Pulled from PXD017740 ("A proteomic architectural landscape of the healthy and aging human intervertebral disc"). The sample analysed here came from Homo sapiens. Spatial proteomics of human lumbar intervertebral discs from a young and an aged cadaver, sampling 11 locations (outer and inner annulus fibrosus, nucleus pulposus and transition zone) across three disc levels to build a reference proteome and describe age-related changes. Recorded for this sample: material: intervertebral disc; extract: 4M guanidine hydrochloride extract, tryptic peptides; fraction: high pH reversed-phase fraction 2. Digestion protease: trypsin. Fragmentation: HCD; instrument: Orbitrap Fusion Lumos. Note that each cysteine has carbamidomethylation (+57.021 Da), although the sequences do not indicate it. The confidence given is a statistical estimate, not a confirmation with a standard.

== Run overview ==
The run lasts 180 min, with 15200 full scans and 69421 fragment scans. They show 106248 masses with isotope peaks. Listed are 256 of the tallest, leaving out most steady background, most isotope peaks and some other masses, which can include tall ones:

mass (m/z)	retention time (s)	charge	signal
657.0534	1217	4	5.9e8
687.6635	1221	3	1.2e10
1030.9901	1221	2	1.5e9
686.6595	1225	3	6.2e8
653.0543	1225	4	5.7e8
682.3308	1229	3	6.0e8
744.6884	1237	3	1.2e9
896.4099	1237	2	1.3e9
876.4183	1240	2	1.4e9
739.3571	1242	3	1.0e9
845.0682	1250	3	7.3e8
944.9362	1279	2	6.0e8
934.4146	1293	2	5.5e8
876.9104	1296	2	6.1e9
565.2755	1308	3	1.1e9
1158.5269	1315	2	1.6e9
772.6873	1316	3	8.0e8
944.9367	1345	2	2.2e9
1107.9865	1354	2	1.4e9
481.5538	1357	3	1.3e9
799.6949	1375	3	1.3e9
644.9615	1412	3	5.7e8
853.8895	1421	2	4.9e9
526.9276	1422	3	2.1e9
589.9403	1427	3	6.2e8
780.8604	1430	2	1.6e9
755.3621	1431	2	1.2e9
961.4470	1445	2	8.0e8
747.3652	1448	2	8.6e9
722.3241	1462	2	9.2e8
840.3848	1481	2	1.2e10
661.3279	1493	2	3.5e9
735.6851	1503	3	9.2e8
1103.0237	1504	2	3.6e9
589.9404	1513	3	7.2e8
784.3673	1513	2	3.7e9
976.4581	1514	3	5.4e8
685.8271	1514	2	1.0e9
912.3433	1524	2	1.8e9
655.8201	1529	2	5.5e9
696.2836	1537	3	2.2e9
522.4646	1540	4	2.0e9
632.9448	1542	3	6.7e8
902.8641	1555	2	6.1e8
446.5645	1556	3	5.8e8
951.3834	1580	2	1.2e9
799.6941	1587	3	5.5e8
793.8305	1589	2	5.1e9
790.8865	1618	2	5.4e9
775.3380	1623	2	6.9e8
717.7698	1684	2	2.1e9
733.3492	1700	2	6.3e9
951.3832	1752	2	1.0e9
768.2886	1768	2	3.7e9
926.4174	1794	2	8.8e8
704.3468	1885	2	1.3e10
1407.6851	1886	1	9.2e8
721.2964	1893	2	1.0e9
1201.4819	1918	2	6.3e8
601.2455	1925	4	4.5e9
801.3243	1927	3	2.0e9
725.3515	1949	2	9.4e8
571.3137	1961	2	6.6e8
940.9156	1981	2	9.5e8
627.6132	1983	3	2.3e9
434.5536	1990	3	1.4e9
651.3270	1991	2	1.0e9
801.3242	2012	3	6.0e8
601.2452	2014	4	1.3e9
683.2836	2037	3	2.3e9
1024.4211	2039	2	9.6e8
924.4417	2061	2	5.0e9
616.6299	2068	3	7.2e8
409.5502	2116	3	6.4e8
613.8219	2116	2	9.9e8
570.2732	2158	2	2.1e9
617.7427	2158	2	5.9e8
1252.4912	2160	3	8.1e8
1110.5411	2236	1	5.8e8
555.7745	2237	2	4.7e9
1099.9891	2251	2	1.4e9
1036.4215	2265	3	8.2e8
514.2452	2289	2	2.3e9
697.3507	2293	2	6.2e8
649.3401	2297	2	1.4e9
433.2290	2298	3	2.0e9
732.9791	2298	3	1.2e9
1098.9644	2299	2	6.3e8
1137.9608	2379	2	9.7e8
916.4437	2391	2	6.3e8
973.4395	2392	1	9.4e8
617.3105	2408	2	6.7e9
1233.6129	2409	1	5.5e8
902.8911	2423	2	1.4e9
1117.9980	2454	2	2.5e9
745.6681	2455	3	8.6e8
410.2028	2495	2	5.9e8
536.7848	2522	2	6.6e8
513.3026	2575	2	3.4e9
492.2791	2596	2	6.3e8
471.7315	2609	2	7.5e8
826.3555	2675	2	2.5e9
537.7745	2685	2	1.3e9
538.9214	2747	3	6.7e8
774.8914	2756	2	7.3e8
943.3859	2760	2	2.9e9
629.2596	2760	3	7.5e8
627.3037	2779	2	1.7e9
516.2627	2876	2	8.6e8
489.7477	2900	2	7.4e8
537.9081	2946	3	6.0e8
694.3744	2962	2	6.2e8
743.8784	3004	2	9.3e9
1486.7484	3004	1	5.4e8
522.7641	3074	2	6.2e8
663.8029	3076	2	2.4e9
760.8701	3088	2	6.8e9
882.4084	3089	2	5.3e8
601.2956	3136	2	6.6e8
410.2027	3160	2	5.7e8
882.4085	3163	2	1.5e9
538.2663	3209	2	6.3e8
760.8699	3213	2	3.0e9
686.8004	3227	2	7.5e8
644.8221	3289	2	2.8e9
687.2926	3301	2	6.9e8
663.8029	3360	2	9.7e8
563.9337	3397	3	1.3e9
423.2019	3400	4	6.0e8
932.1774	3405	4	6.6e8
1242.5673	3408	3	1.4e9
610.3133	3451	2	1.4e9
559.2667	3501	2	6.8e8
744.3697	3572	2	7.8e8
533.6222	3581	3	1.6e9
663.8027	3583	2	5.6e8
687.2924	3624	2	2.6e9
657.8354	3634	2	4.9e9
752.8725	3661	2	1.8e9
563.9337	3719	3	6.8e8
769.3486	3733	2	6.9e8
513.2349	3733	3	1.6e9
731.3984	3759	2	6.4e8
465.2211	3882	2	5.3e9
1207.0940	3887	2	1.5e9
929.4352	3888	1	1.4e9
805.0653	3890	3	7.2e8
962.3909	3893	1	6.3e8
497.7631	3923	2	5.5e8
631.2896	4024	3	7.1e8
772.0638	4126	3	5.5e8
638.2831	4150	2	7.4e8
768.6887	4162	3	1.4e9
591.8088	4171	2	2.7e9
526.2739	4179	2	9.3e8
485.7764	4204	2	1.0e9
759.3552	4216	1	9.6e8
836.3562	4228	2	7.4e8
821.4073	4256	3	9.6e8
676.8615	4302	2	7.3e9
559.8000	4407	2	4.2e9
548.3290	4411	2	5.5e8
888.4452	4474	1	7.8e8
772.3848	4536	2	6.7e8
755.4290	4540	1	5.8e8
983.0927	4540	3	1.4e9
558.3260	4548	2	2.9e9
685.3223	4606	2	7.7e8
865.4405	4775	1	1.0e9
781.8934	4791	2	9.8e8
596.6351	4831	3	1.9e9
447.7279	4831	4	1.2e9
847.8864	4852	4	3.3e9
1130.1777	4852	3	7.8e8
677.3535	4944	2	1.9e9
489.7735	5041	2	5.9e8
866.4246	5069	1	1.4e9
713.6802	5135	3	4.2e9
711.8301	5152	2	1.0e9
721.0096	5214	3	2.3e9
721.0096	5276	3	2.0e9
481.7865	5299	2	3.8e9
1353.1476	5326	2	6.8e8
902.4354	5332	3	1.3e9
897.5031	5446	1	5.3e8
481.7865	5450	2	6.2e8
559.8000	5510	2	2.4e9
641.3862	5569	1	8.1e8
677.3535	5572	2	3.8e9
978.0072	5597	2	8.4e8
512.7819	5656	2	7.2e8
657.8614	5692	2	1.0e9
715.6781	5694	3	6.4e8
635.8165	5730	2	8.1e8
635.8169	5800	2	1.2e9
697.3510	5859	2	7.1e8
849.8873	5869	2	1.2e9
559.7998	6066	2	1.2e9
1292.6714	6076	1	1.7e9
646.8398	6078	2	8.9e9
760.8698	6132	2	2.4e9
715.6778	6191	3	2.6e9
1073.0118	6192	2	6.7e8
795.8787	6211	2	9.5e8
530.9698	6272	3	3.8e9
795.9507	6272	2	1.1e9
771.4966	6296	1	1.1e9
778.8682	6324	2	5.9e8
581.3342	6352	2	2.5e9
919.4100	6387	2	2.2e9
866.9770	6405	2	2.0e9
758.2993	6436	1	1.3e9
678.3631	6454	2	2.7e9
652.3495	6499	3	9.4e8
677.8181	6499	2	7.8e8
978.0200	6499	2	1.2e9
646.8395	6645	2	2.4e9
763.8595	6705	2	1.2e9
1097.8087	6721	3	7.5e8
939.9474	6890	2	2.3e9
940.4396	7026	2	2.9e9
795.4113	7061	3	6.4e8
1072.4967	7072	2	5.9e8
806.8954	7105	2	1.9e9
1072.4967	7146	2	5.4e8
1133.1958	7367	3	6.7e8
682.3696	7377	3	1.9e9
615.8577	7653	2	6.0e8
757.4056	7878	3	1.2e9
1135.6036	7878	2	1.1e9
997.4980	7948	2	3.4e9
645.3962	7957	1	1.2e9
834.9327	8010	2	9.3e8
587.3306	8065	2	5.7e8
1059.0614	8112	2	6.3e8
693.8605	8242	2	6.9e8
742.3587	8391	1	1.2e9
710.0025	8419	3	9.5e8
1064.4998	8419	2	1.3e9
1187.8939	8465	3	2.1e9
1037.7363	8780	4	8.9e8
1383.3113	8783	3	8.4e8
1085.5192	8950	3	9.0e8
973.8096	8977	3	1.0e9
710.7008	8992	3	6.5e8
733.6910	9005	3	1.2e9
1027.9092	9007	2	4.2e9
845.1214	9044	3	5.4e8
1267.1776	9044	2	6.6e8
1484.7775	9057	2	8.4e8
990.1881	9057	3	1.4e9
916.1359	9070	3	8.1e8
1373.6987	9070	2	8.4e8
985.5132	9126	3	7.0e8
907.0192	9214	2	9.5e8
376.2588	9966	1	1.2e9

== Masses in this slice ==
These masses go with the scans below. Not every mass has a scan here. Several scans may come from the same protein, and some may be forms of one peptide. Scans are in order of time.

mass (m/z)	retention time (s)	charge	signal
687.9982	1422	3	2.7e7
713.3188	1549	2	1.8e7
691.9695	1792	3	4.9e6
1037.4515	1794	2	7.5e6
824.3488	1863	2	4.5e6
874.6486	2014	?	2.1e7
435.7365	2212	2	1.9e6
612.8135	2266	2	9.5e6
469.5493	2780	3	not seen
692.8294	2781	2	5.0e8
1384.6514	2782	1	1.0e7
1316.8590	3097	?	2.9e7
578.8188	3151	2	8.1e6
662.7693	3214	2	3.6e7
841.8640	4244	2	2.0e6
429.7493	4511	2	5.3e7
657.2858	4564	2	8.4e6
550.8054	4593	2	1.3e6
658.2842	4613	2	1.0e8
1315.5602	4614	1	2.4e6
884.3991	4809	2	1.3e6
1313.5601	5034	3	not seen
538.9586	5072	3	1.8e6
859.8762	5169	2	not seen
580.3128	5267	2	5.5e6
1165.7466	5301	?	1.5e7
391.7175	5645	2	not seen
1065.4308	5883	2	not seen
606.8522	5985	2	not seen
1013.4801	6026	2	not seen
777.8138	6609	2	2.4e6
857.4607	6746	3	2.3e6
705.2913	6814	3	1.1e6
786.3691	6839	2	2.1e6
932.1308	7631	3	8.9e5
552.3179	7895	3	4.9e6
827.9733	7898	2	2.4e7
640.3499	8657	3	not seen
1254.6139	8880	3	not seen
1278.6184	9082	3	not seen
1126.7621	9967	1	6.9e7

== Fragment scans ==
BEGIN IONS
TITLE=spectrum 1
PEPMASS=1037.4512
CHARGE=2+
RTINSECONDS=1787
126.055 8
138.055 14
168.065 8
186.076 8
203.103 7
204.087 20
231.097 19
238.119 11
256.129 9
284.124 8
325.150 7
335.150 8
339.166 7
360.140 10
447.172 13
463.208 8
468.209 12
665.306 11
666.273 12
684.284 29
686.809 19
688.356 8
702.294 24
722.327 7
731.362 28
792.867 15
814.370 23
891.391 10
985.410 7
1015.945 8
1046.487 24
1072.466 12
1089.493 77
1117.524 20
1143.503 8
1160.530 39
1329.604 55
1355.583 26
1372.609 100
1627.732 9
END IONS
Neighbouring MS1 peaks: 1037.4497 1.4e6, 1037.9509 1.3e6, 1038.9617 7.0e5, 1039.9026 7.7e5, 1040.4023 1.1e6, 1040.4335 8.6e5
Candidate: TEESPSAPDAPTCPK(carb)QCR
Chance of being right: 80%
From: Procollagen C-endopeptidase enhancer 1 (PCOLCE, Q15113), if the peptide is right
Fragment annotation:
203.103: a2
231.097: b2
238.119: int. PSA-H2O
256.129: int. PSA
284.124: int. APD
335.150: y2
360.140: b3
447.172: b4
463.208: y3
468.209: int. PSAPD
684.284: b7-H2O
686.809: y11++
702.294: b7
722.327: y12++
731.362: y5
814.370: y14++
891.391: y6
985.410: b10
1072.466: y8-NH3
1089.493: y8
1143.503: y9-NH3
1160.530: y9
1355.583: y11-NH3
1372.609: y11
1627.732: y14

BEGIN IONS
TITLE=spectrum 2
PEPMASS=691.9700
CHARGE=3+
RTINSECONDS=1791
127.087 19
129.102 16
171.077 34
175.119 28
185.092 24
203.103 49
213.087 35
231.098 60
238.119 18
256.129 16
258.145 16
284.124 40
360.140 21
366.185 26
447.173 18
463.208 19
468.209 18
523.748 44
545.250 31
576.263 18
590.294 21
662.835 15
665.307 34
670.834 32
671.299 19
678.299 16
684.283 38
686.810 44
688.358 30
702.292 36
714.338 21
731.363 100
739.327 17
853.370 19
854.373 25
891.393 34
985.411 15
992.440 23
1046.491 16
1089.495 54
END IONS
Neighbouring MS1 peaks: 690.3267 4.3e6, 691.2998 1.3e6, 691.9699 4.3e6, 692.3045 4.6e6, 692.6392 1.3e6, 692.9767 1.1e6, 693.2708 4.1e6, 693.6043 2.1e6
Candidate: TEESPSAPDAPTCPK(carb)QCR
Chance of being right: 90%
From: Procollagen C-endopeptidase enhancer 1 (PCOLCE, Q15113)
Fragment annotation:
175.119: y1
185.092: int. SP
203.103: a2
213.087: b2-H2O
231.098: b2
238.119: int. PSA-H2O
256.129: int. PSA
284.124: int. APD
360.140: b3
366.185: y5++
447.173: b4
463.208: y3
468.209: int. PSAPD
545.250: y8++
678.299: y11-NH3++
684.283: b7-H2O
686.810: y11++
702.292: b7
714.338: y5-NH3
731.363: y5
891.393: y6
985.411: b10
992.440: y7
1089.495: y8

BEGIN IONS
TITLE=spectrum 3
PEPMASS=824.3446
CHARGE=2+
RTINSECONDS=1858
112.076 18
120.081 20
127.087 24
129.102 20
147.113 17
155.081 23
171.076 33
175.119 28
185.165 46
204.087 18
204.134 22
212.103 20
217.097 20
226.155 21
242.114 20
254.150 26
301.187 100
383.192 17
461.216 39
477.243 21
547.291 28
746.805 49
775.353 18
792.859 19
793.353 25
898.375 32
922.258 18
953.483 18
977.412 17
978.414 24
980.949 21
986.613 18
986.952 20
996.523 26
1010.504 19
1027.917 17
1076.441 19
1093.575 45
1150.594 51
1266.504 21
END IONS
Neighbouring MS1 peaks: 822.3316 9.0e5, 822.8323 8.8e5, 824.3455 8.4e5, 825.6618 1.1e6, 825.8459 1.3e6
Candidate: K(fo)PECQSDWQCPGK
Chance of being right: 85%
From: Antileukoproteinase (SLPI, P03973)
Fragment annotation:
129.102: a1
147.113: y1
204.134: y2
226.155: a2
254.150: b2
301.187: y3
383.192: b3
461.216: y4
775.353: y6
977.412: y8

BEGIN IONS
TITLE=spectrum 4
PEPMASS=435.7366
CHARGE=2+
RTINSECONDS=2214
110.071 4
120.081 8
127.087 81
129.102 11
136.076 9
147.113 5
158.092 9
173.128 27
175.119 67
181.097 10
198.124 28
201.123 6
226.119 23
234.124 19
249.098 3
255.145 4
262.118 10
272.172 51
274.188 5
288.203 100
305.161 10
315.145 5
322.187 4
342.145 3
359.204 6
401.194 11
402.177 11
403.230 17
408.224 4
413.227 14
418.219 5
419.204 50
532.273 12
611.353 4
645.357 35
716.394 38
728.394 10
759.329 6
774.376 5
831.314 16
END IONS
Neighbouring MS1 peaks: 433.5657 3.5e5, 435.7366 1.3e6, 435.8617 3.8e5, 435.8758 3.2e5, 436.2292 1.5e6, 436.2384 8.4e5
Candidate: unassigned

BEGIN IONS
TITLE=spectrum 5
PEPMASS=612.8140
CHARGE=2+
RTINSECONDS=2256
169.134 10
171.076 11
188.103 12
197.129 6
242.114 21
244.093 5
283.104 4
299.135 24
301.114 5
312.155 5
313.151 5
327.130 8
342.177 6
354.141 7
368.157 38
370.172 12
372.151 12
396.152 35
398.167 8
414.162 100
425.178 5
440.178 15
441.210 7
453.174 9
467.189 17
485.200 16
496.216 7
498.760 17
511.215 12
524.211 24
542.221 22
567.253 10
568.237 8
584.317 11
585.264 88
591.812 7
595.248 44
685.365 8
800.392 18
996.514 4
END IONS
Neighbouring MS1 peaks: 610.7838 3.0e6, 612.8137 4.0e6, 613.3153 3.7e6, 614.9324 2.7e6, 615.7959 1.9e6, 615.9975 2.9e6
Candidate: LDPVDTPNPTR
Chance of being right: 90%
From: Antileukoproteinase (SLPI, P03973)
Fragment annotation:
498.760: y9++
584.317: y5
685.365: y6
800.392: y7
996.514: y9

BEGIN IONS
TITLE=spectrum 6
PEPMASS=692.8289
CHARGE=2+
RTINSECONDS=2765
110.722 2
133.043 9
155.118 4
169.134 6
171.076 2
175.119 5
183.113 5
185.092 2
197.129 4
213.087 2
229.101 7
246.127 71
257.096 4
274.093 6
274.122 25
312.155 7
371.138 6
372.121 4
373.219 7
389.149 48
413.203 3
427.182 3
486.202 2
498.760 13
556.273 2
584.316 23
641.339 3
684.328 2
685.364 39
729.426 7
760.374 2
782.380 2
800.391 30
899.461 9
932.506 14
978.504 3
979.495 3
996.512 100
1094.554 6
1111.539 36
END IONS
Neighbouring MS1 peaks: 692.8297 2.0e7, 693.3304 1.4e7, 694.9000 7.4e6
Against scan 5, this peptide measures about 160.03 Da heavier. Recurring here: scan 5's y5, y6, y7, y9 and y9++.
Candidate: CLDPVDTPNPTR
Chance of being right: 99%
From: Antileukoproteinase (SLPI, P03973)
Fragment annotation:
133.043: a1
169.134: int. PV-CO
175.119: y1
185.092: int. DP-CO
197.129: int. PV
213.087: int. DP
246.127: a2
274.122: b2
312.155: int. DPV
371.138: b3-H2O
373.219: y3
389.149: b3
413.203: int. PVDT
427.182: int. DPVD
486.202: b4
498.760: y9++
556.273: y10++
584.316: y5
685.364: y6
782.380: y7-H2O
800.391: y7
899.461: y8
978.504: y9-H2O
996.512: y9
1111.539: y10

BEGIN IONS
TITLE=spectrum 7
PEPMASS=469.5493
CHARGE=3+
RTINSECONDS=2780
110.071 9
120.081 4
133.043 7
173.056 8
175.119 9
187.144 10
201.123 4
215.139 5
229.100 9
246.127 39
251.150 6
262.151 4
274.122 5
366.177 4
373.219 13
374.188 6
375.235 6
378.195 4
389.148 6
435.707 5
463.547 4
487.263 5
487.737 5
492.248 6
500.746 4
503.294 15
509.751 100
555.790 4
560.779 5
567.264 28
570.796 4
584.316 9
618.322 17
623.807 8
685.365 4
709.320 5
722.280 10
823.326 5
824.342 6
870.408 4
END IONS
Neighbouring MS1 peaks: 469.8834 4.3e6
Against scan 6, the neutral mass is about 21.98 Da heavier. The peaks in common include that scan's b2, b3, y1, y3, y5 and y6. Shifted by that mass, divided by the ion's charge: that scan's y9++ to 509.751, y10++ to 567.264.
Candidate: CLDPVDTPNPTR + a sodium ion in place of a proton (+21.982 Da) (site open)
Chance of being right: 90%
From: Antileukoproteinase (SLPI, P03973)
Fragment annotation:
133.043: a1
175.119: y1
246.127: a2
274.122: b2
373.219: y3
389.148: b3
463.547: prec-H2O+++
487.263: y4
500.746: y9-H2O++
509.751: y9++
567.264: y10++
584.316: y5
623.807: y11++
685.365: y6
722.280: b6
823.326: b7

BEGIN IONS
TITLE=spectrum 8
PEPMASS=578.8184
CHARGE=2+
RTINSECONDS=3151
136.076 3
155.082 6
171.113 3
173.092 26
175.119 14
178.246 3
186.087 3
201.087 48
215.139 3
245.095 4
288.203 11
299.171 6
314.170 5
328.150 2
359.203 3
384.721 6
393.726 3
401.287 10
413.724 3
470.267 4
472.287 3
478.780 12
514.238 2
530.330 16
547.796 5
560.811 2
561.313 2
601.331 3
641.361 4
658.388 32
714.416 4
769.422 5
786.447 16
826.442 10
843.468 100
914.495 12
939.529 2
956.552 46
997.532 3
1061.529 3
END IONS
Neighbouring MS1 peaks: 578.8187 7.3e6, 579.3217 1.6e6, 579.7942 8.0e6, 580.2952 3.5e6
Candidate: AELGQQELLR
Chance of being right: 99%
From: Heparan sulfate glucosamine 3-O-sulfotransferase 1 (HS3ST1, O14792)
Fragment annotation:
171.113: int. LG
173.092: a2
175.119: y1
186.087: int. GQ
201.087: b2
288.203: y2
299.171: int. LGQ
314.170: b3
384.721: y6-H2O++
393.726: y6++
401.287: y3
413.724: y7-NH3++
470.267: y8-NH3++
478.780: y8++
530.330: y4
641.361: y5-NH3
658.388: y5
769.422: y6-NH3
786.447: y6
826.442: y7-NH3
843.468: y7
939.529: y8-NH3
956.552: y8

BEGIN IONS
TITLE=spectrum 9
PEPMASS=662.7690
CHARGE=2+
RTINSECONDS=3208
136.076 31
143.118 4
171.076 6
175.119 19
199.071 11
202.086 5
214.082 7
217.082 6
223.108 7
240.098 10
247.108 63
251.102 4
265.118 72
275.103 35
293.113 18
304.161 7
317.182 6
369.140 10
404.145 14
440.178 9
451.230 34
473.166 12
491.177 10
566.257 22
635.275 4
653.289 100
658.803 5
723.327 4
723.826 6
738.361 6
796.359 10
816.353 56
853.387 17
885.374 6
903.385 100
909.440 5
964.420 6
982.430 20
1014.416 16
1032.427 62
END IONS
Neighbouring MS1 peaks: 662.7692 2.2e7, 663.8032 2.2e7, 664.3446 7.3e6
Candidate: EYESYSDFER
Chance of being right: 99%
From: Complement component C8 beta chain (C8B, P07358)
Fragment annotation:
136.076: imm Y
175.119: y1
199.071: int. ES-H2O
217.082: int. ES
223.108: int. SY-CO
251.102: int. SY
265.118: a2
275.103: b2-H2O
293.113: b2
304.161: y2
404.145: b3-H2O
451.230: y3
491.177: b4-H2O
566.257: y4
635.275: y5-H2O
653.289: y5
816.353: y6
885.374: y7-H2O
903.385: y7
1014.416: y8-H2O
1032.427: y8

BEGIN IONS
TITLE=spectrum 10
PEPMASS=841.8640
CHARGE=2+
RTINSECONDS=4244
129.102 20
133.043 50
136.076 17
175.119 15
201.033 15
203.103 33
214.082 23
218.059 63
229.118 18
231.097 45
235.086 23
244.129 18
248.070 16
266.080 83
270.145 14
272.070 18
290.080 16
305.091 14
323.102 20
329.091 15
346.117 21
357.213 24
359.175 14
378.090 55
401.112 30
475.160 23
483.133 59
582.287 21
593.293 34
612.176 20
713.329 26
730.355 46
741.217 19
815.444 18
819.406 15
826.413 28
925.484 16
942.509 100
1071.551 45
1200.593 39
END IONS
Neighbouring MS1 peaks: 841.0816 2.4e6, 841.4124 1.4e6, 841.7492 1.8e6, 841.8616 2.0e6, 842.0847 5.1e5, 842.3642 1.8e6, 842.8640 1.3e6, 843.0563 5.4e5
Candidate: KDIQNMIVEECGCS
Chance of being right: 99%
From: Inhibin beta A chain (INHBA, P08476)
Fragment annotation:
133.043: imm C(cam)
218.059: int. CG
229.118: int. DI
244.129: b2
248.070: y2-H2O
266.080: y2
272.070: int. EC-H2O
290.080: int. EC
305.091: y3-H2O
323.102: y3
357.213: b3
359.175: int. NMI
378.090: int. CGC
483.133: y4
582.287: b5-NH3
612.176: y5
713.329: b6-NH3
730.355: b6
741.217: y6
826.413: b7-NH3
925.484: b8-NH3
942.509: b8
1071.551: b9
1200.593: b10

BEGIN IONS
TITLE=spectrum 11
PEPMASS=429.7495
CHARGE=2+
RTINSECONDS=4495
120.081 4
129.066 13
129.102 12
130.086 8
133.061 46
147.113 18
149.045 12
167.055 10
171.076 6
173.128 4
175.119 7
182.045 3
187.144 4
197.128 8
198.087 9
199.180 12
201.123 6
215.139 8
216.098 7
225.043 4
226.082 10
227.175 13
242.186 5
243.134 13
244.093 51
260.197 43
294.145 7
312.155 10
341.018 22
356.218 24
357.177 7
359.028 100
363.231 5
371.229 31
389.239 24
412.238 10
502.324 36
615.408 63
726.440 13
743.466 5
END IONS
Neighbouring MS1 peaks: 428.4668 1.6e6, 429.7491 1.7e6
Candidate: NELLEIK
Chance of being right: 80%
Fragment annotation:
129.102: y1-H2O
130.086: y1-NH3
147.113: y1
199.180: int. LL-CO
215.139: int. EL-CO
216.098: a2
226.082: b2-H2O
227.175: int. LL
242.186: y2-H2O
243.134: int. EL
244.093: b2
260.197: y2
356.218: int. ELL
357.177: b3
371.229: y3-H2O
389.239: y3
502.324: y4
615.408: y5
726.440: y6-H2O

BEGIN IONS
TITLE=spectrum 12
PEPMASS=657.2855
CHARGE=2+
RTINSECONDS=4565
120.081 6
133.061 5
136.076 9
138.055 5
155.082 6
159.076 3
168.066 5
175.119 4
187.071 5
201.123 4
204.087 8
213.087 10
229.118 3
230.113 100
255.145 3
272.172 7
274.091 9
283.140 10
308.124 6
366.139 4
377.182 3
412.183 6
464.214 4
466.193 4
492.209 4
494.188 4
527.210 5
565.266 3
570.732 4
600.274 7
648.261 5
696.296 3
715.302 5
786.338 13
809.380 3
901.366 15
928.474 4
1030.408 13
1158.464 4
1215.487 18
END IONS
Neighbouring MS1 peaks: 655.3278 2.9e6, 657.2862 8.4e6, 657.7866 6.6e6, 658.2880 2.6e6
Candidate: GESGYVASEGFPN
Chance of being right: 80%
From: Procollagen C-endopeptidase enhancer 1 (PCOLCE, Q15113), if the peptide is right
Fragment annotation:
120.081: imm F
133.061: y1
136.076: imm Y
159.076: a2
187.071: b2
213.087: y2-NH3
230.113: y2
308.124: int. SGY
377.182: y3
466.193: a5
494.188: b5

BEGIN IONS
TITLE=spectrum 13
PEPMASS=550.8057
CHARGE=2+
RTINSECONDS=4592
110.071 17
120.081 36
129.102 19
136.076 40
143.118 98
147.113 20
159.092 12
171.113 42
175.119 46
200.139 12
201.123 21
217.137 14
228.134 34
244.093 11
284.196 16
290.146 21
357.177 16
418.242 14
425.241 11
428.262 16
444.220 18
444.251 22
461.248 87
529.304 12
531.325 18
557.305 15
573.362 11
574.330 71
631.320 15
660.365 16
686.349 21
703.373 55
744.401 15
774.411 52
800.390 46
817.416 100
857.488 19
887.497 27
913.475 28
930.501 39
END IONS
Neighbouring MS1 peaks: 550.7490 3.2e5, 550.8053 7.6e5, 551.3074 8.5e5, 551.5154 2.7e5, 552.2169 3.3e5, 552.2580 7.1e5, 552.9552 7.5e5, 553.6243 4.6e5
Candidate: GILNEIK(carb)DR
Chance of being right: 90%
From: Complement component C8 beta chain (C8B, P07358)
Fragment annotation:
143.118: a2
171.113: b2
175.119: y1
200.139: int. LN-CO
228.134: int. LN
244.093: int. NE
284.196: b3
290.146: y2
357.177: int. LNE
444.220: y3-NH3
461.248: y3
557.305: y4-NH3
574.330: y4
686.349: y5-NH3
703.373: y5
800.390: y6-NH3
817.416: y6
913.475: y7-NH3
930.501: y7

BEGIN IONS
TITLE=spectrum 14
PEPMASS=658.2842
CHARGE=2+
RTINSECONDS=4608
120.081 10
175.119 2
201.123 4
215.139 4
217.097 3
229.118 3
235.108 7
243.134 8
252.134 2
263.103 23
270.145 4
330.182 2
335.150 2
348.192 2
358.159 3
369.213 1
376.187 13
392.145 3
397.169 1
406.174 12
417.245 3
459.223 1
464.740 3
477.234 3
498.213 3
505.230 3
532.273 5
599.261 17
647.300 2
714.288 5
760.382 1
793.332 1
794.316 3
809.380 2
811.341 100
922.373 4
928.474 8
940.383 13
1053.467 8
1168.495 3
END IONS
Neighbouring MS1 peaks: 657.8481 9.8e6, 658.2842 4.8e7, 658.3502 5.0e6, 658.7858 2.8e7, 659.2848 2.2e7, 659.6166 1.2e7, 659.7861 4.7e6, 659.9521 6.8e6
Candidate: FDLEPDTYCR
Chance of being right: 99%
From: Procollagen C-endopeptidase enhancer 1 (PCOLCE, Q15113)
Fragment annotation:
120.081: imm F
175.119: y1
201.123: int. DL-CO
215.139: int. LE-CO
229.118: int. DL
235.108: a2
243.134: int. LE
263.103: b2
335.150: y2
348.192: a3
358.159: int. DLE
376.187: b3
397.169: y6-H2O++
406.174: y6++
477.234: a4
498.213: y3
505.230: b4
599.261: y4
714.288: y5
793.332: y6-H2O
794.316: y6-NH3
811.341: y6
922.373: y7-H2O
940.383: y7
1053.467: y8
1168.495: y9

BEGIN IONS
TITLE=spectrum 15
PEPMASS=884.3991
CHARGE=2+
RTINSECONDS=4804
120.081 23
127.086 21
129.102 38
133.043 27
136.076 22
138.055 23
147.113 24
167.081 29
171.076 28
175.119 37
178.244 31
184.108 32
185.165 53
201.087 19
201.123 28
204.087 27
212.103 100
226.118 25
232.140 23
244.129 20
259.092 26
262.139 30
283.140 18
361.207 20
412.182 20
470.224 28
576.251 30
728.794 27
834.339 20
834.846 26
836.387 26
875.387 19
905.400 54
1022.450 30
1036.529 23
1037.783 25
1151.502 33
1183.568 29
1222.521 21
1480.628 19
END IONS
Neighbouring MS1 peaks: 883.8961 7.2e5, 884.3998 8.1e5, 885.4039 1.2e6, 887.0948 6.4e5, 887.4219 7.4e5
Candidate: HPQGSLDTGEEAEEVGL
Chance of being right: 65%
From: Inhibin beta A chain (INHBA, P08476), if the peptide is right
Fragment annotation:
576.251: b11++
836.387: b8
875.387: y8
1022.450: b10
1151.502: b11
1222.521: b12
1480.628: b14

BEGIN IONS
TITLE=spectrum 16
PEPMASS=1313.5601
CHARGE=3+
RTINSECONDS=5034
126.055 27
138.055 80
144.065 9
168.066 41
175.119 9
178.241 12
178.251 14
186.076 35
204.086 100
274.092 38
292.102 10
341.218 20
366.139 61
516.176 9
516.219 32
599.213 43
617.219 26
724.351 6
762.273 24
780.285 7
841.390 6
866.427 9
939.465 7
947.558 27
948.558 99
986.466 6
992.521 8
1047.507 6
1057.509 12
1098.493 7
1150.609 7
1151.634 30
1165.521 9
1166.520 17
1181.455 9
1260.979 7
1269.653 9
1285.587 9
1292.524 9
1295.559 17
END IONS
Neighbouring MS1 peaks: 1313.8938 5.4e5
Candidate: unidentified

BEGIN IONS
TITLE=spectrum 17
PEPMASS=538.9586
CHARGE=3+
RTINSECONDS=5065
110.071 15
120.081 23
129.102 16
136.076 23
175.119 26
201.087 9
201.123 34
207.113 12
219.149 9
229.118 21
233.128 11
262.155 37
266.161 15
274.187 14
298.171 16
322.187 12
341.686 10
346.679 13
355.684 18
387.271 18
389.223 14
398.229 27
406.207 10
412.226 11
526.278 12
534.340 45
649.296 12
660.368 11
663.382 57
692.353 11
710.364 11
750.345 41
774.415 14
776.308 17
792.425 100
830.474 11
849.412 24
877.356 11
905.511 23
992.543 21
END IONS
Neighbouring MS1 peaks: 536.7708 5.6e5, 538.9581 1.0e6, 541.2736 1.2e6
Candidate: HKPYPSIEEFLVR
Chance of being right: 99%
From: Heparan sulfate glucosamine 3-O-sulfotransferase 1 (HS3ST1, O14792)
Fragment annotation:
110.071: imm H
120.081: imm F
136.076: imm Y
175.119: y1
201.123: int. SI
266.161: b2
274.187: y2
346.679: b6-H2O++
355.684: b6++
387.271: y3
412.226: b7++
526.278: b4
534.340: y4
663.382: y5
692.353: b6-H2O
710.364: b6
774.415: y6-H2O
792.425: y6
905.511: y7
992.543: y8

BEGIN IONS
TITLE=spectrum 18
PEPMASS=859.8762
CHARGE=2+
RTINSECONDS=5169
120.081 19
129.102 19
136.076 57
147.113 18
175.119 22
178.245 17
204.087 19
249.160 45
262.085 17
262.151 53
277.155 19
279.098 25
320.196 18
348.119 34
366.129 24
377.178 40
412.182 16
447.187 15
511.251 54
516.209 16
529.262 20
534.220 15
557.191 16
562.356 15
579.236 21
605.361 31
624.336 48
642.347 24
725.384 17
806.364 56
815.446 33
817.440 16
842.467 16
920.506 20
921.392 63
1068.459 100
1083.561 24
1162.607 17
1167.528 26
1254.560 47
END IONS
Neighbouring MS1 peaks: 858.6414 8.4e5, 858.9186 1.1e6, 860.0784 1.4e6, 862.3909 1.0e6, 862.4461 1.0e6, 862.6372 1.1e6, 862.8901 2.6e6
Candidate: YDSVSVFN(deam)GAVSDDSR
Chance of being right: 99%
From: Procollagen C-endopeptidase enhancer 1 (PCOLCE, Q15113)
Fragment annotation:
120.081: imm F
136.076: imm Y
175.119: y1
262.151: y2
279.098: b2
348.119: b3-H2O
366.129: b3
377.178: y3
447.187: b4-H2O
534.220: b5-H2O
579.236: y5
806.364: y8
921.392: y9
1068.459: y10
1167.528: y11
1254.560: y12

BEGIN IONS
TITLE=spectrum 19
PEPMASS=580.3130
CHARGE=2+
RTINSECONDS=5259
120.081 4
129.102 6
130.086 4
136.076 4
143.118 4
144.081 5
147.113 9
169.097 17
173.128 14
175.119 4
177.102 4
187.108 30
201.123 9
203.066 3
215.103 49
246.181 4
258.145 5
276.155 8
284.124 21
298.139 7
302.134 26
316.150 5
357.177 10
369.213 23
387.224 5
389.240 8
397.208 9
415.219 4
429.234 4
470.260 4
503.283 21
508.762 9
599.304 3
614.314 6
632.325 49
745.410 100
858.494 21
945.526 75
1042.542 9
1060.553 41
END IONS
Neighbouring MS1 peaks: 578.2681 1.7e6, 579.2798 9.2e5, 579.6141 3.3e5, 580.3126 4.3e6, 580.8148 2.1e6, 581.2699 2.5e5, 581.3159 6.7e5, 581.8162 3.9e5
Candidate: VDSLLENLEK
Chance of being right: 99%
From: Heterogeneous nuclear ribonucleoprotein C-like 1 (HNRNPCL1, O60812) (or a close relative)
Fragment annotation:
129.102: y1-H2O
130.086: y1-NH3
147.113: y1
173.128: int. SL-CO
187.108: a2
201.123: int. SL
203.066: int. DS
215.103: b2
258.145: y2-H2O
276.155: y2
284.124: b3-H2O
298.139: int. DSL-H2O
302.134: b3
316.150: int. DSL
357.177: int. LEN
387.224: a4
389.240: y3
397.208: b4-H2O
415.219: b4
429.234: int. DSLL
470.260: int. LLEN
503.283: y4
614.314: y5-H2O
632.325: y5
745.410: y6
858.494: y7
945.526: y8
1042.542: y9-H2O
1060.553: y9

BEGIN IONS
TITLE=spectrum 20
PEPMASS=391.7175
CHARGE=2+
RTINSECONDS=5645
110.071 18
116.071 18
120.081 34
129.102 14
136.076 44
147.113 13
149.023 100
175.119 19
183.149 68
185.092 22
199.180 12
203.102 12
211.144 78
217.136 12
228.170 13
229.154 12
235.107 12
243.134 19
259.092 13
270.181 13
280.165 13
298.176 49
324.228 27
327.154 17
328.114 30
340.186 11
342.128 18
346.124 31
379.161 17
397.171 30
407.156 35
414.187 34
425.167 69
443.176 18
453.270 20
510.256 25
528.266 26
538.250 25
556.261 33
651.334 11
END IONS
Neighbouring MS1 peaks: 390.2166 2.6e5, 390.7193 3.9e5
Candidate: unidentified

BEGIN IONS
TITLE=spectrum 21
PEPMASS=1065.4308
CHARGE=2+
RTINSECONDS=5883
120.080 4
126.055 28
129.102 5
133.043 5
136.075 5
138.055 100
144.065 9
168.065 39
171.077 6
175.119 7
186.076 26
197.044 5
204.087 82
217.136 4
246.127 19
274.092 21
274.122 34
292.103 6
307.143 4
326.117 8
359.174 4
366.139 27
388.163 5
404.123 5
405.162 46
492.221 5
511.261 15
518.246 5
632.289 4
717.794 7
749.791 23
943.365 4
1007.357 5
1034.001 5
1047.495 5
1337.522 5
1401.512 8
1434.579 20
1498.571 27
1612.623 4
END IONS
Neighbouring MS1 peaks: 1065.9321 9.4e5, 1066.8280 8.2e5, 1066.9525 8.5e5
Candidate: CLMLNPPNFCEM(ox)DGQCK
Chance of being right: 75%
Alternative assignments: CLMLNPP(ox)NFCEMDGQCK 15%
From: Antileukoproteinase (SLPI, P03973)
Fragment annotation for the leading candidate:
120.080: imm F
129.102: y1-H2O
133.043: a1
246.127: a2
274.122: b2
307.143: y2
359.174: int. MLN
405.162: b3
492.221: y4
518.246: b4
632.289: b5
717.794: y12-CH4SO++
749.791: y12++
1337.522: y11-CH4SO
1401.512: y11
1434.579: y12-CH4SO
1498.571: y12
1612.623: y13

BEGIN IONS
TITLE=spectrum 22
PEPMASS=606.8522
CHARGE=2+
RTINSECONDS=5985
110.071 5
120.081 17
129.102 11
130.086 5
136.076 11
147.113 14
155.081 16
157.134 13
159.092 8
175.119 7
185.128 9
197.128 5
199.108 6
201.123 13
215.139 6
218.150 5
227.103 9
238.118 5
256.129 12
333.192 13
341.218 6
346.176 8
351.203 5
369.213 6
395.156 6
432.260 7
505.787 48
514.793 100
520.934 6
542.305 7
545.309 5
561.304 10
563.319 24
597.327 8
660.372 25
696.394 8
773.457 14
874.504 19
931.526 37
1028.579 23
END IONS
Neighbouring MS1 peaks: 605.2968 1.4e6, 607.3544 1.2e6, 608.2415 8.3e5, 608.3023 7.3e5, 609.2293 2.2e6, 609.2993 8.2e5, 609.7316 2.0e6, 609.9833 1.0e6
Candidate: LAPGTIVEVWK
Chance of being right: 99%
From: Beta-hexosaminidase subunit beta (HEXB, P07686)
Fragment annotation:
129.102: y1-H2O
130.086: y1-NH3
147.113: y1
155.081: int. PG
157.134: a2
159.092: imm W
185.128: b2
197.128: int. TI-H2O
215.139: int. TI
238.118: int. PGT-H2O
256.129: int. PGT
333.192: y2
369.213: int. PGTI
432.260: y3
505.787: y9-H2O++
514.793: y9++
561.304: y4
597.327: int. PGTIVE
660.372: y5
773.457: y6
874.504: y7
931.526: y8
1028.579: y9

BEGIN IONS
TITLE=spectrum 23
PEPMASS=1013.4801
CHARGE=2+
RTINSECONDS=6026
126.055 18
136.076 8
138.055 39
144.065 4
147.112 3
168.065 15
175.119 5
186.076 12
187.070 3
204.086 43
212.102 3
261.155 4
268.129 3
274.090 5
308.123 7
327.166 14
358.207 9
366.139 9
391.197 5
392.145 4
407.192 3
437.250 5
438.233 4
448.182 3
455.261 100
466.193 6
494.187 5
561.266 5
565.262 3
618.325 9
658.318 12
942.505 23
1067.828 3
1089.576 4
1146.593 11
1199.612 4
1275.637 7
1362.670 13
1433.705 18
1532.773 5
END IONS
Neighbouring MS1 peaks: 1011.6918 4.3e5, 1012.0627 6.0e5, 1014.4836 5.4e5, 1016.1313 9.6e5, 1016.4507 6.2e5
Candidate: GESGYVASEGFPNLYPPNK
Chance of being right: 99%
From: Procollagen C-endopeptidase enhancer 1 (PCOLCE, Q15113)
Fragment annotation:
136.076: imm Y
147.112: y1
187.070: b2
212.102: int. PN
261.155: y2
308.123: int. SGY
358.207: y3
391.197: int. NLY
407.192: int. SGYV
437.250: y4-H2O
438.233: y4-NH3
455.261: y4
466.193: a5
494.187: b5
618.325: y5
942.505: y8
1089.576: y9
1146.593: y10
1275.637: y11
1362.670: y12
1433.705: y13
1532.773: y14

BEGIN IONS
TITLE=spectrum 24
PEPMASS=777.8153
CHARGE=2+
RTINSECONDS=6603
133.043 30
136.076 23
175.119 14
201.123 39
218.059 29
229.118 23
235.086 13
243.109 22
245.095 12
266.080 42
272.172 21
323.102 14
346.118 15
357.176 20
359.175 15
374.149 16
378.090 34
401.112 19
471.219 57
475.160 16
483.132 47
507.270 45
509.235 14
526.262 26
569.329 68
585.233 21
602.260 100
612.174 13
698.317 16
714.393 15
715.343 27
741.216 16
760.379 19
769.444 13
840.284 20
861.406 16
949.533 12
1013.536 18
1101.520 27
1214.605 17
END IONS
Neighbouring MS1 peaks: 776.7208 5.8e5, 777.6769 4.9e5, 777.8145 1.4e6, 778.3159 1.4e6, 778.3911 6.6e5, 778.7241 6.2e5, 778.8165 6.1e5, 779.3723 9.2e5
Against scan 10, this peptide measures about 128.10 Da lighter. Recurring here: that scan's y2, y3, y4, y5 and y6. Moved by the same mass: scan 10's b3 to 229.118 (b2 here), b6 to 602.260 (b5 here).
Candidate: DIQNMIVEECGCS
Chance of being right: 99%
From: Inhibin beta A chain (INHBA, P08476)
Fragment annotation:
133.043: imm C(cam)
201.123: a2
218.059: int. CG
229.118: b2
243.109: int. QN
266.080: y2
323.102: y3
357.176: b3
359.175: int. NMI
374.149: int. QNM
378.090: int. CGC
471.219: b4
483.132: y4
585.233: b5-NH3
602.260: b5
612.174: y5
698.317: b6-NH3
715.343: b6
741.216: y6
840.284: y7

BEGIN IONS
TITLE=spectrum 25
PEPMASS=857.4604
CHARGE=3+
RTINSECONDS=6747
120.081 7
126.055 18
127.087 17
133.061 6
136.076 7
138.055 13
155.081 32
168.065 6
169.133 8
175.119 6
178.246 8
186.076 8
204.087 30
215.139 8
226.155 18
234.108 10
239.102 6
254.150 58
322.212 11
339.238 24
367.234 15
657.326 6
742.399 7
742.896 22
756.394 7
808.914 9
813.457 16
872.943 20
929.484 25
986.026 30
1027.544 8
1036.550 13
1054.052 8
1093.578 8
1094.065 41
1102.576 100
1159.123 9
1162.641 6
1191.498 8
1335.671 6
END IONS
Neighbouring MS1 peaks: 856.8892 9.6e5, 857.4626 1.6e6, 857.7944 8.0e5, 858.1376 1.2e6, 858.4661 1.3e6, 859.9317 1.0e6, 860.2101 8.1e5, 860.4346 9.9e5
Candidate: GPVLPPESFVVLHRPNQDQILTN
Chance of being right: 90%
From: Procollagen C-endopeptidase enhancer 1 (PCOLCE, Q15113)
Fragment annotation:
120.081: imm F
127.087: a2
133.061: y1
155.081: b2
215.139: int. LT
226.155: a3
234.108: y2
254.150: b3
339.238: a4
367.234: b4
657.326: int. PPESFV
813.457: b15++
1054.052: y18++
1093.578: y19-H2O++
1094.065: y19-NH3++
1102.576: y19++
1159.123: y20++
1335.671: y11

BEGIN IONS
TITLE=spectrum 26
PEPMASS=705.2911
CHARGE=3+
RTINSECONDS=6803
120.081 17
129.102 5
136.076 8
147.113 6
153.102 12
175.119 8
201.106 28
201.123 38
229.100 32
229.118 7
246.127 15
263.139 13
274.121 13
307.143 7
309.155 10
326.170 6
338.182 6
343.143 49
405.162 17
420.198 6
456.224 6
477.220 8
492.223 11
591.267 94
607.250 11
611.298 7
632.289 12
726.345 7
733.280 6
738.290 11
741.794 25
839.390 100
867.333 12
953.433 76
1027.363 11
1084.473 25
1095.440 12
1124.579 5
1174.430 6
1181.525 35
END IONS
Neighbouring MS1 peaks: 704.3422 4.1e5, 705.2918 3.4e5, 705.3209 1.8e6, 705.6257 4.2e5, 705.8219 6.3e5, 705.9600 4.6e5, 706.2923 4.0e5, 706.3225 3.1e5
Candidate: CLMLNPPNFCEMDGQCK
Chance of being right: 99%
From: Antileukoproteinase (SLPI, P03973)
Fragment annotation:
120.081: imm F
129.102: y1-H2O
147.113: y1
246.127: a2
274.121: b2
307.143: y2
309.155: int. NPP
405.162: b3
456.224: int. MLNP
492.223: y4
607.250: y5
632.289: b5
733.280: y12-NH3++
738.290: y6
741.794: y12++
867.333: y7
1027.363: y8
1174.430: y9

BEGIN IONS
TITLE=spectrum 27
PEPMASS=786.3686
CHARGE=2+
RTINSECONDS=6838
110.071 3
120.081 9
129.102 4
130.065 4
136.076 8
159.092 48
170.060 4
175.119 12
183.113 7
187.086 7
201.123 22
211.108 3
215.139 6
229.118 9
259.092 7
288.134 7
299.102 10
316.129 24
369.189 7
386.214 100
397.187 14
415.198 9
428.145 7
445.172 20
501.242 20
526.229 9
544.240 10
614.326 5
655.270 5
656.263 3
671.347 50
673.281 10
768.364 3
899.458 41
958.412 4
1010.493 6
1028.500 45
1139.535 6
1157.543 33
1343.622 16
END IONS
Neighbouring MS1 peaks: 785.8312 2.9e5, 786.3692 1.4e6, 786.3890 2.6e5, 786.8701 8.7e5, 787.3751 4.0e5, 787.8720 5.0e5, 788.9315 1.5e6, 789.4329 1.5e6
Candidate: EVWEELDGLDPNR
Chance of being right: 99%
From: Nucleobindin-1 (NUCB1, Q02818)
Fragment annotation:
159.092: imm W
175.119: y1
201.123: a2
211.108: b2-H2O
229.118: b2
259.092: int. EE
288.134: int. WE-CO
316.129: int. WE
369.189: y3-NH3
386.214: y3
397.187: b3-H2O
415.198: b3
445.172: int. WEE
501.242: y4
526.229: b4-H2O
544.240: b4
614.326: y5
655.270: b5-H2O
671.347: y6
673.281: b5
899.458: y8
958.412: b8
1010.493: y9-H2O
1028.500: y9
1139.535: y10-H2O
1157.543: y10
1343.622: y11

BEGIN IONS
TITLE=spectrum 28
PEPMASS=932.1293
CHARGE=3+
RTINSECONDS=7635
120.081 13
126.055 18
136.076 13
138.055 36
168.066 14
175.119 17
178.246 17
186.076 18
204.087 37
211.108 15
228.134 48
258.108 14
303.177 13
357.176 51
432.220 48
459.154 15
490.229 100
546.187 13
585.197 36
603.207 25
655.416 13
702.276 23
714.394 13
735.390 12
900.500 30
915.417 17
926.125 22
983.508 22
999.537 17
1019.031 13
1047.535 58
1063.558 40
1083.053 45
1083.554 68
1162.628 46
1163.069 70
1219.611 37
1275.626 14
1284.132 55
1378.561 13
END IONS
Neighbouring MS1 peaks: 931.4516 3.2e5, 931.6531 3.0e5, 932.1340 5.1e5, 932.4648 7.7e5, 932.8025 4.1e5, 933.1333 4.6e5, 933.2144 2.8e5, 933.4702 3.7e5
Candidate: VQELCAGALQLLGYRPVYSEDEQR
Chance of being right: 90%
From: Carbohydrate sulfotransferase 6 (CHST6, Q9GZX3)
Fragment annotation:
136.076: imm Y
175.119: y1
211.108: b2-NH3
228.134: b2
258.108: int. QE
303.177: y2
357.176: b3
432.220: y3
926.125: prec-H2O+++
983.508: y16++
1019.031: y17++
1047.535: y18++
1083.053: y19++
1083.554: y19++ iso1
1163.069: y20++
1219.611: y21++
1275.626: y22-NH3++
1284.132: y22++

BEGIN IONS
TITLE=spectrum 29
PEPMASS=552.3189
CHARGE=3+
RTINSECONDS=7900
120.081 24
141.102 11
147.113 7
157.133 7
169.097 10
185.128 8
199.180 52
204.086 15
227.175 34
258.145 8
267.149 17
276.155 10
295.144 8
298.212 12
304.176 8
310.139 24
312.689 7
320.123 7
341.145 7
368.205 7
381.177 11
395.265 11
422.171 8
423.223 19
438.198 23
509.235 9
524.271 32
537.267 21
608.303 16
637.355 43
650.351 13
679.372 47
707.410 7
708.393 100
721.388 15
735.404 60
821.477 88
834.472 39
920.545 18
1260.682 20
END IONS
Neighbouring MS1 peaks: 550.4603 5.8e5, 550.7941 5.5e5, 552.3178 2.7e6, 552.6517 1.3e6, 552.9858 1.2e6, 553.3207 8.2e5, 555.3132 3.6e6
Candidate: IIAPPDQVIALTFEK
Chance of being right: 99%
From: Procollagen C-endopeptidase enhancer 1 (PCOLCE, Q15113)
Fragment annotation:
120.081: imm F
141.102: int. AP-CO
147.113: y1
157.133: int. IA-CO
169.097: int. AP
185.128: int. IA
199.180: a2
227.175: b2
258.145: y2-H2O
276.155: y2
298.212: b3
310.139: int. PPD
341.145: int. PDQ
381.177: int. APPD
395.265: b4
423.223: y3
438.198: int. PPDQ
524.271: y4
537.267: int. PPDQV
637.355: y5
650.351: int. PPDQVI
679.372: y12++
707.410: a7
708.393: y6
735.404: b7
821.477: y7
834.472: b8
920.545: y8
1260.682: y11

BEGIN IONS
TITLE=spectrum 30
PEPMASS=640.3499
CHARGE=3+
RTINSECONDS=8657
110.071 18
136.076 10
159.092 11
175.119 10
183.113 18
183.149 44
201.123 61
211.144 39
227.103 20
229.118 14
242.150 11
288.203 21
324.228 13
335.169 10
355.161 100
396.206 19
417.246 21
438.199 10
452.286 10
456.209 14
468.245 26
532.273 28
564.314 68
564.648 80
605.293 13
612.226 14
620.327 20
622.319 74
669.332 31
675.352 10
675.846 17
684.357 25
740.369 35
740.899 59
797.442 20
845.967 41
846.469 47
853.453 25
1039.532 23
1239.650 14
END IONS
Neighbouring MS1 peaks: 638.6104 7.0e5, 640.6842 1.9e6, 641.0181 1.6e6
Candidate: EVPLLQSLWLAHN(deam)EIR
Chance of being right: 99%
From: Immunoglobulin superfamily containing leucine-rich repeat protein (ISLR, O14498)
Fragment annotation:
110.071: imm H
159.092: imm W
175.119: y1
183.149: int. PL-CO
201.123: a2
211.144: int. PL
229.118: b2
242.150: int. LQ
288.203: y2
324.228: int. PLL
335.169: y5++
417.246: y3
452.286: int. PLLQ
532.273: y4
564.314: y14+++
564.648: y14+++ iso1
620.327: y10++
669.332: y5
675.352: y11-H2O++
675.846: y11-NH3++
684.357: y11++
740.369: y6
740.899: y12++
797.442: y13++
845.967: y14++
846.469: y14++ iso1
853.453: y7
1039.532: y8
1239.650: y10

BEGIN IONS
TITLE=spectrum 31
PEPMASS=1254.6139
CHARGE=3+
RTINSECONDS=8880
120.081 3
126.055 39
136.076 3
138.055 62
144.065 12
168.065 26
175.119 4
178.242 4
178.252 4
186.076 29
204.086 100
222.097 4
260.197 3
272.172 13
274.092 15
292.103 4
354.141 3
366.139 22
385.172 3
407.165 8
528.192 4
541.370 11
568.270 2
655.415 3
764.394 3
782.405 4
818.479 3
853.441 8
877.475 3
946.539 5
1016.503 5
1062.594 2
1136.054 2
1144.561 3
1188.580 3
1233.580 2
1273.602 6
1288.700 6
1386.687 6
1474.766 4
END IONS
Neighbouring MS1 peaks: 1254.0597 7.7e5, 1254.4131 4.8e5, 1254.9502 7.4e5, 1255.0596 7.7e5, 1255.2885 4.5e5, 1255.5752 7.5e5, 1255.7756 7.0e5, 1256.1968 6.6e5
Candidate: SEHITTLAYQELPTADLM(ox)QEWGDAVQYNPAIIK
Chance of being right: 70%
Alternative assignments: SEHITTLAYQELP(ox)TADLMQEWGDAVQYNPAIIK 15%
From: Complement component C8 beta chain (C8B, P07358)
Fragment annotation for the leading candidate:
136.076: imm Y
260.197: y2
354.141: b3
541.370: y5
568.270: b5
655.415: y6
764.394: b7-H2O
782.405: b7
818.479: y7
853.441: b8
946.539: y8
1016.503: b9
1144.561: b10
1188.580: y21++
1273.602: b11
1288.700: y12
1386.687: b12
1474.766: y13

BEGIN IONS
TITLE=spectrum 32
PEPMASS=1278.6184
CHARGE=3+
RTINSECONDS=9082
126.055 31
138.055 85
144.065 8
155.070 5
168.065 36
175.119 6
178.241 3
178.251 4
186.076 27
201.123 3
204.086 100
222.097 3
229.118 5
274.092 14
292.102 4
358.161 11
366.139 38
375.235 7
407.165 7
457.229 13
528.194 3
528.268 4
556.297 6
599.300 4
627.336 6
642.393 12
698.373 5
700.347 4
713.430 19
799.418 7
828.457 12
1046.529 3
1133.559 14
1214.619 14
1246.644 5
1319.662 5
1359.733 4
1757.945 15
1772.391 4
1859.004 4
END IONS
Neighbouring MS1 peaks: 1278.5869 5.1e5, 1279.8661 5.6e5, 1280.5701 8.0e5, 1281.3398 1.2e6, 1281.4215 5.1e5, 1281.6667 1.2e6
Candidate: no reliable match

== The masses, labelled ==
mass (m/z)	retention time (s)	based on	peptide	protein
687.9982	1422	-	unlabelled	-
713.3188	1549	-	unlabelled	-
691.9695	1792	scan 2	TEESPSAPDAPTCPK(carb)QCR	PCOLCE
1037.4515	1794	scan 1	TEESPSAPDAPTCPK(carb)QCR (uncertain)	PCOLCE, if the peptide is right
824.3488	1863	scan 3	K(fo)PECQSDWQCPGK	SLPI
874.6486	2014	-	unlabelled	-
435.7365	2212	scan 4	unlabelled	-
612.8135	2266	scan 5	LDPVDTPNPTR	SLPI
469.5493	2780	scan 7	CLDPVDTPNPTR and a sodium ion in place of a proton (+21.982 Da), position not fixed by the fragments	SLPI
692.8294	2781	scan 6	CLDPVDTPNPTR	SLPI
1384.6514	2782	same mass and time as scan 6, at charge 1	CLDPVDTPNPTR	SLPI
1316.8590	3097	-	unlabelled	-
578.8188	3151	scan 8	AELGQQELLR	HS3ST1
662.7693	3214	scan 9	EYESYSDFER	C8B
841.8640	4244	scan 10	KDIQNMIVEECGCS	INHBA
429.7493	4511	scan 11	NELLEIK (uncertain)	-
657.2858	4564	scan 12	GESGYVASEGFPN (uncertain)	PCOLCE, if the peptide is right
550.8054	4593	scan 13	GILNEIK(carb)DR	C8B
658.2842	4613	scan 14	FDLEPDTYCR	PCOLCE
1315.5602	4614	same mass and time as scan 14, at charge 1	FDLEPDTYCR	PCOLCE
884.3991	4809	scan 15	HPQGSLDTGEEAEEVGL (uncertain)	INHBA, if the peptide is right
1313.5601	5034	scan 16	unlabelled	-
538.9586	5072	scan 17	HKPYPSIEEFLVR	HS3ST1
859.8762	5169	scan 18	YDSVSVFN(deam)GAVSDDSR	PCOLCE
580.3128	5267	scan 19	VDSLLENLEK	HNRNPCL1 (or a close relative)
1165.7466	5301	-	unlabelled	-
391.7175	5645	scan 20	unlabelled	-
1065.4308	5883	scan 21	CLMLNPPNFCEM(ox)DGQCK (site uncertain)	SLPI
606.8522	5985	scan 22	LAPGTIVEVWK	HEXB
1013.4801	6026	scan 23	GESGYVASEGFPNLYPPNK	PCOLCE
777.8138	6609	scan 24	DIQNMIVEECGCS	INHBA
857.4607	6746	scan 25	GPVLPPESFVVLHRPNQDQILTN	PCOLCE
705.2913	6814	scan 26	CLMLNPPNFCEMDGQCK	SLPI
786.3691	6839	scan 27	EVWEELDGLDPNR	NUCB1
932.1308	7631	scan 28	VQELCAGALQLLGYRPVYSEDEQR	CHST6
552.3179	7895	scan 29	IIAPPDQVIALTFEK	PCOLCE
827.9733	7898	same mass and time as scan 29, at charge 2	IIAPPDQVIALTFEK	PCOLCE
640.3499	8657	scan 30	EVPLLQSLWLAHN(deam)EIR	ISLR
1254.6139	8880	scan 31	SEHITTLAYQELPTADLM(ox)QEWGDAVQYNPAIIK (site uncertain)	C8B
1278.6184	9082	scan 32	unlabelled	-
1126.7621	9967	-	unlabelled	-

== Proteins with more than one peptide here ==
- Scans 2, 14, 18, 23, 25 and 29: 6 peptides of Procollagen C-endopeptidase enhancer 1 (PCOLCE, Q15113). These scans cover residues 43-61, 190-230, 306-323 and 409-431 of its 449 residues. Scans 1 and 12 may belong here too.
- Scans 3, 5, 6, 7, 21 and 26: 4 peptides of Antileukoproteinase (SLPI, P03973). These scans cover residues 48-60, 72-83 and 96-112 of its 132 residues.
- Scans 8 and 17: 2 peptides of Heparan sulfate glucosamine 3-O-sulfotransferase 1 (HS3ST1, O14792). These scans cover residues 23-32 and 168-180 of its 307 residues.
- Scans 9, 13 and 31: 3 peptides of Complement component C8 beta chain (C8B, P07358). These scans cover residues 233-242, 405-413 and 432-464 of its 591 residues.
- Scans 10 and 24: 2 peptides of Inhibin beta A chain (INHBA, P08476). These scans cover residues 413-426 of its 426 residues. Scan 15 may belong here too.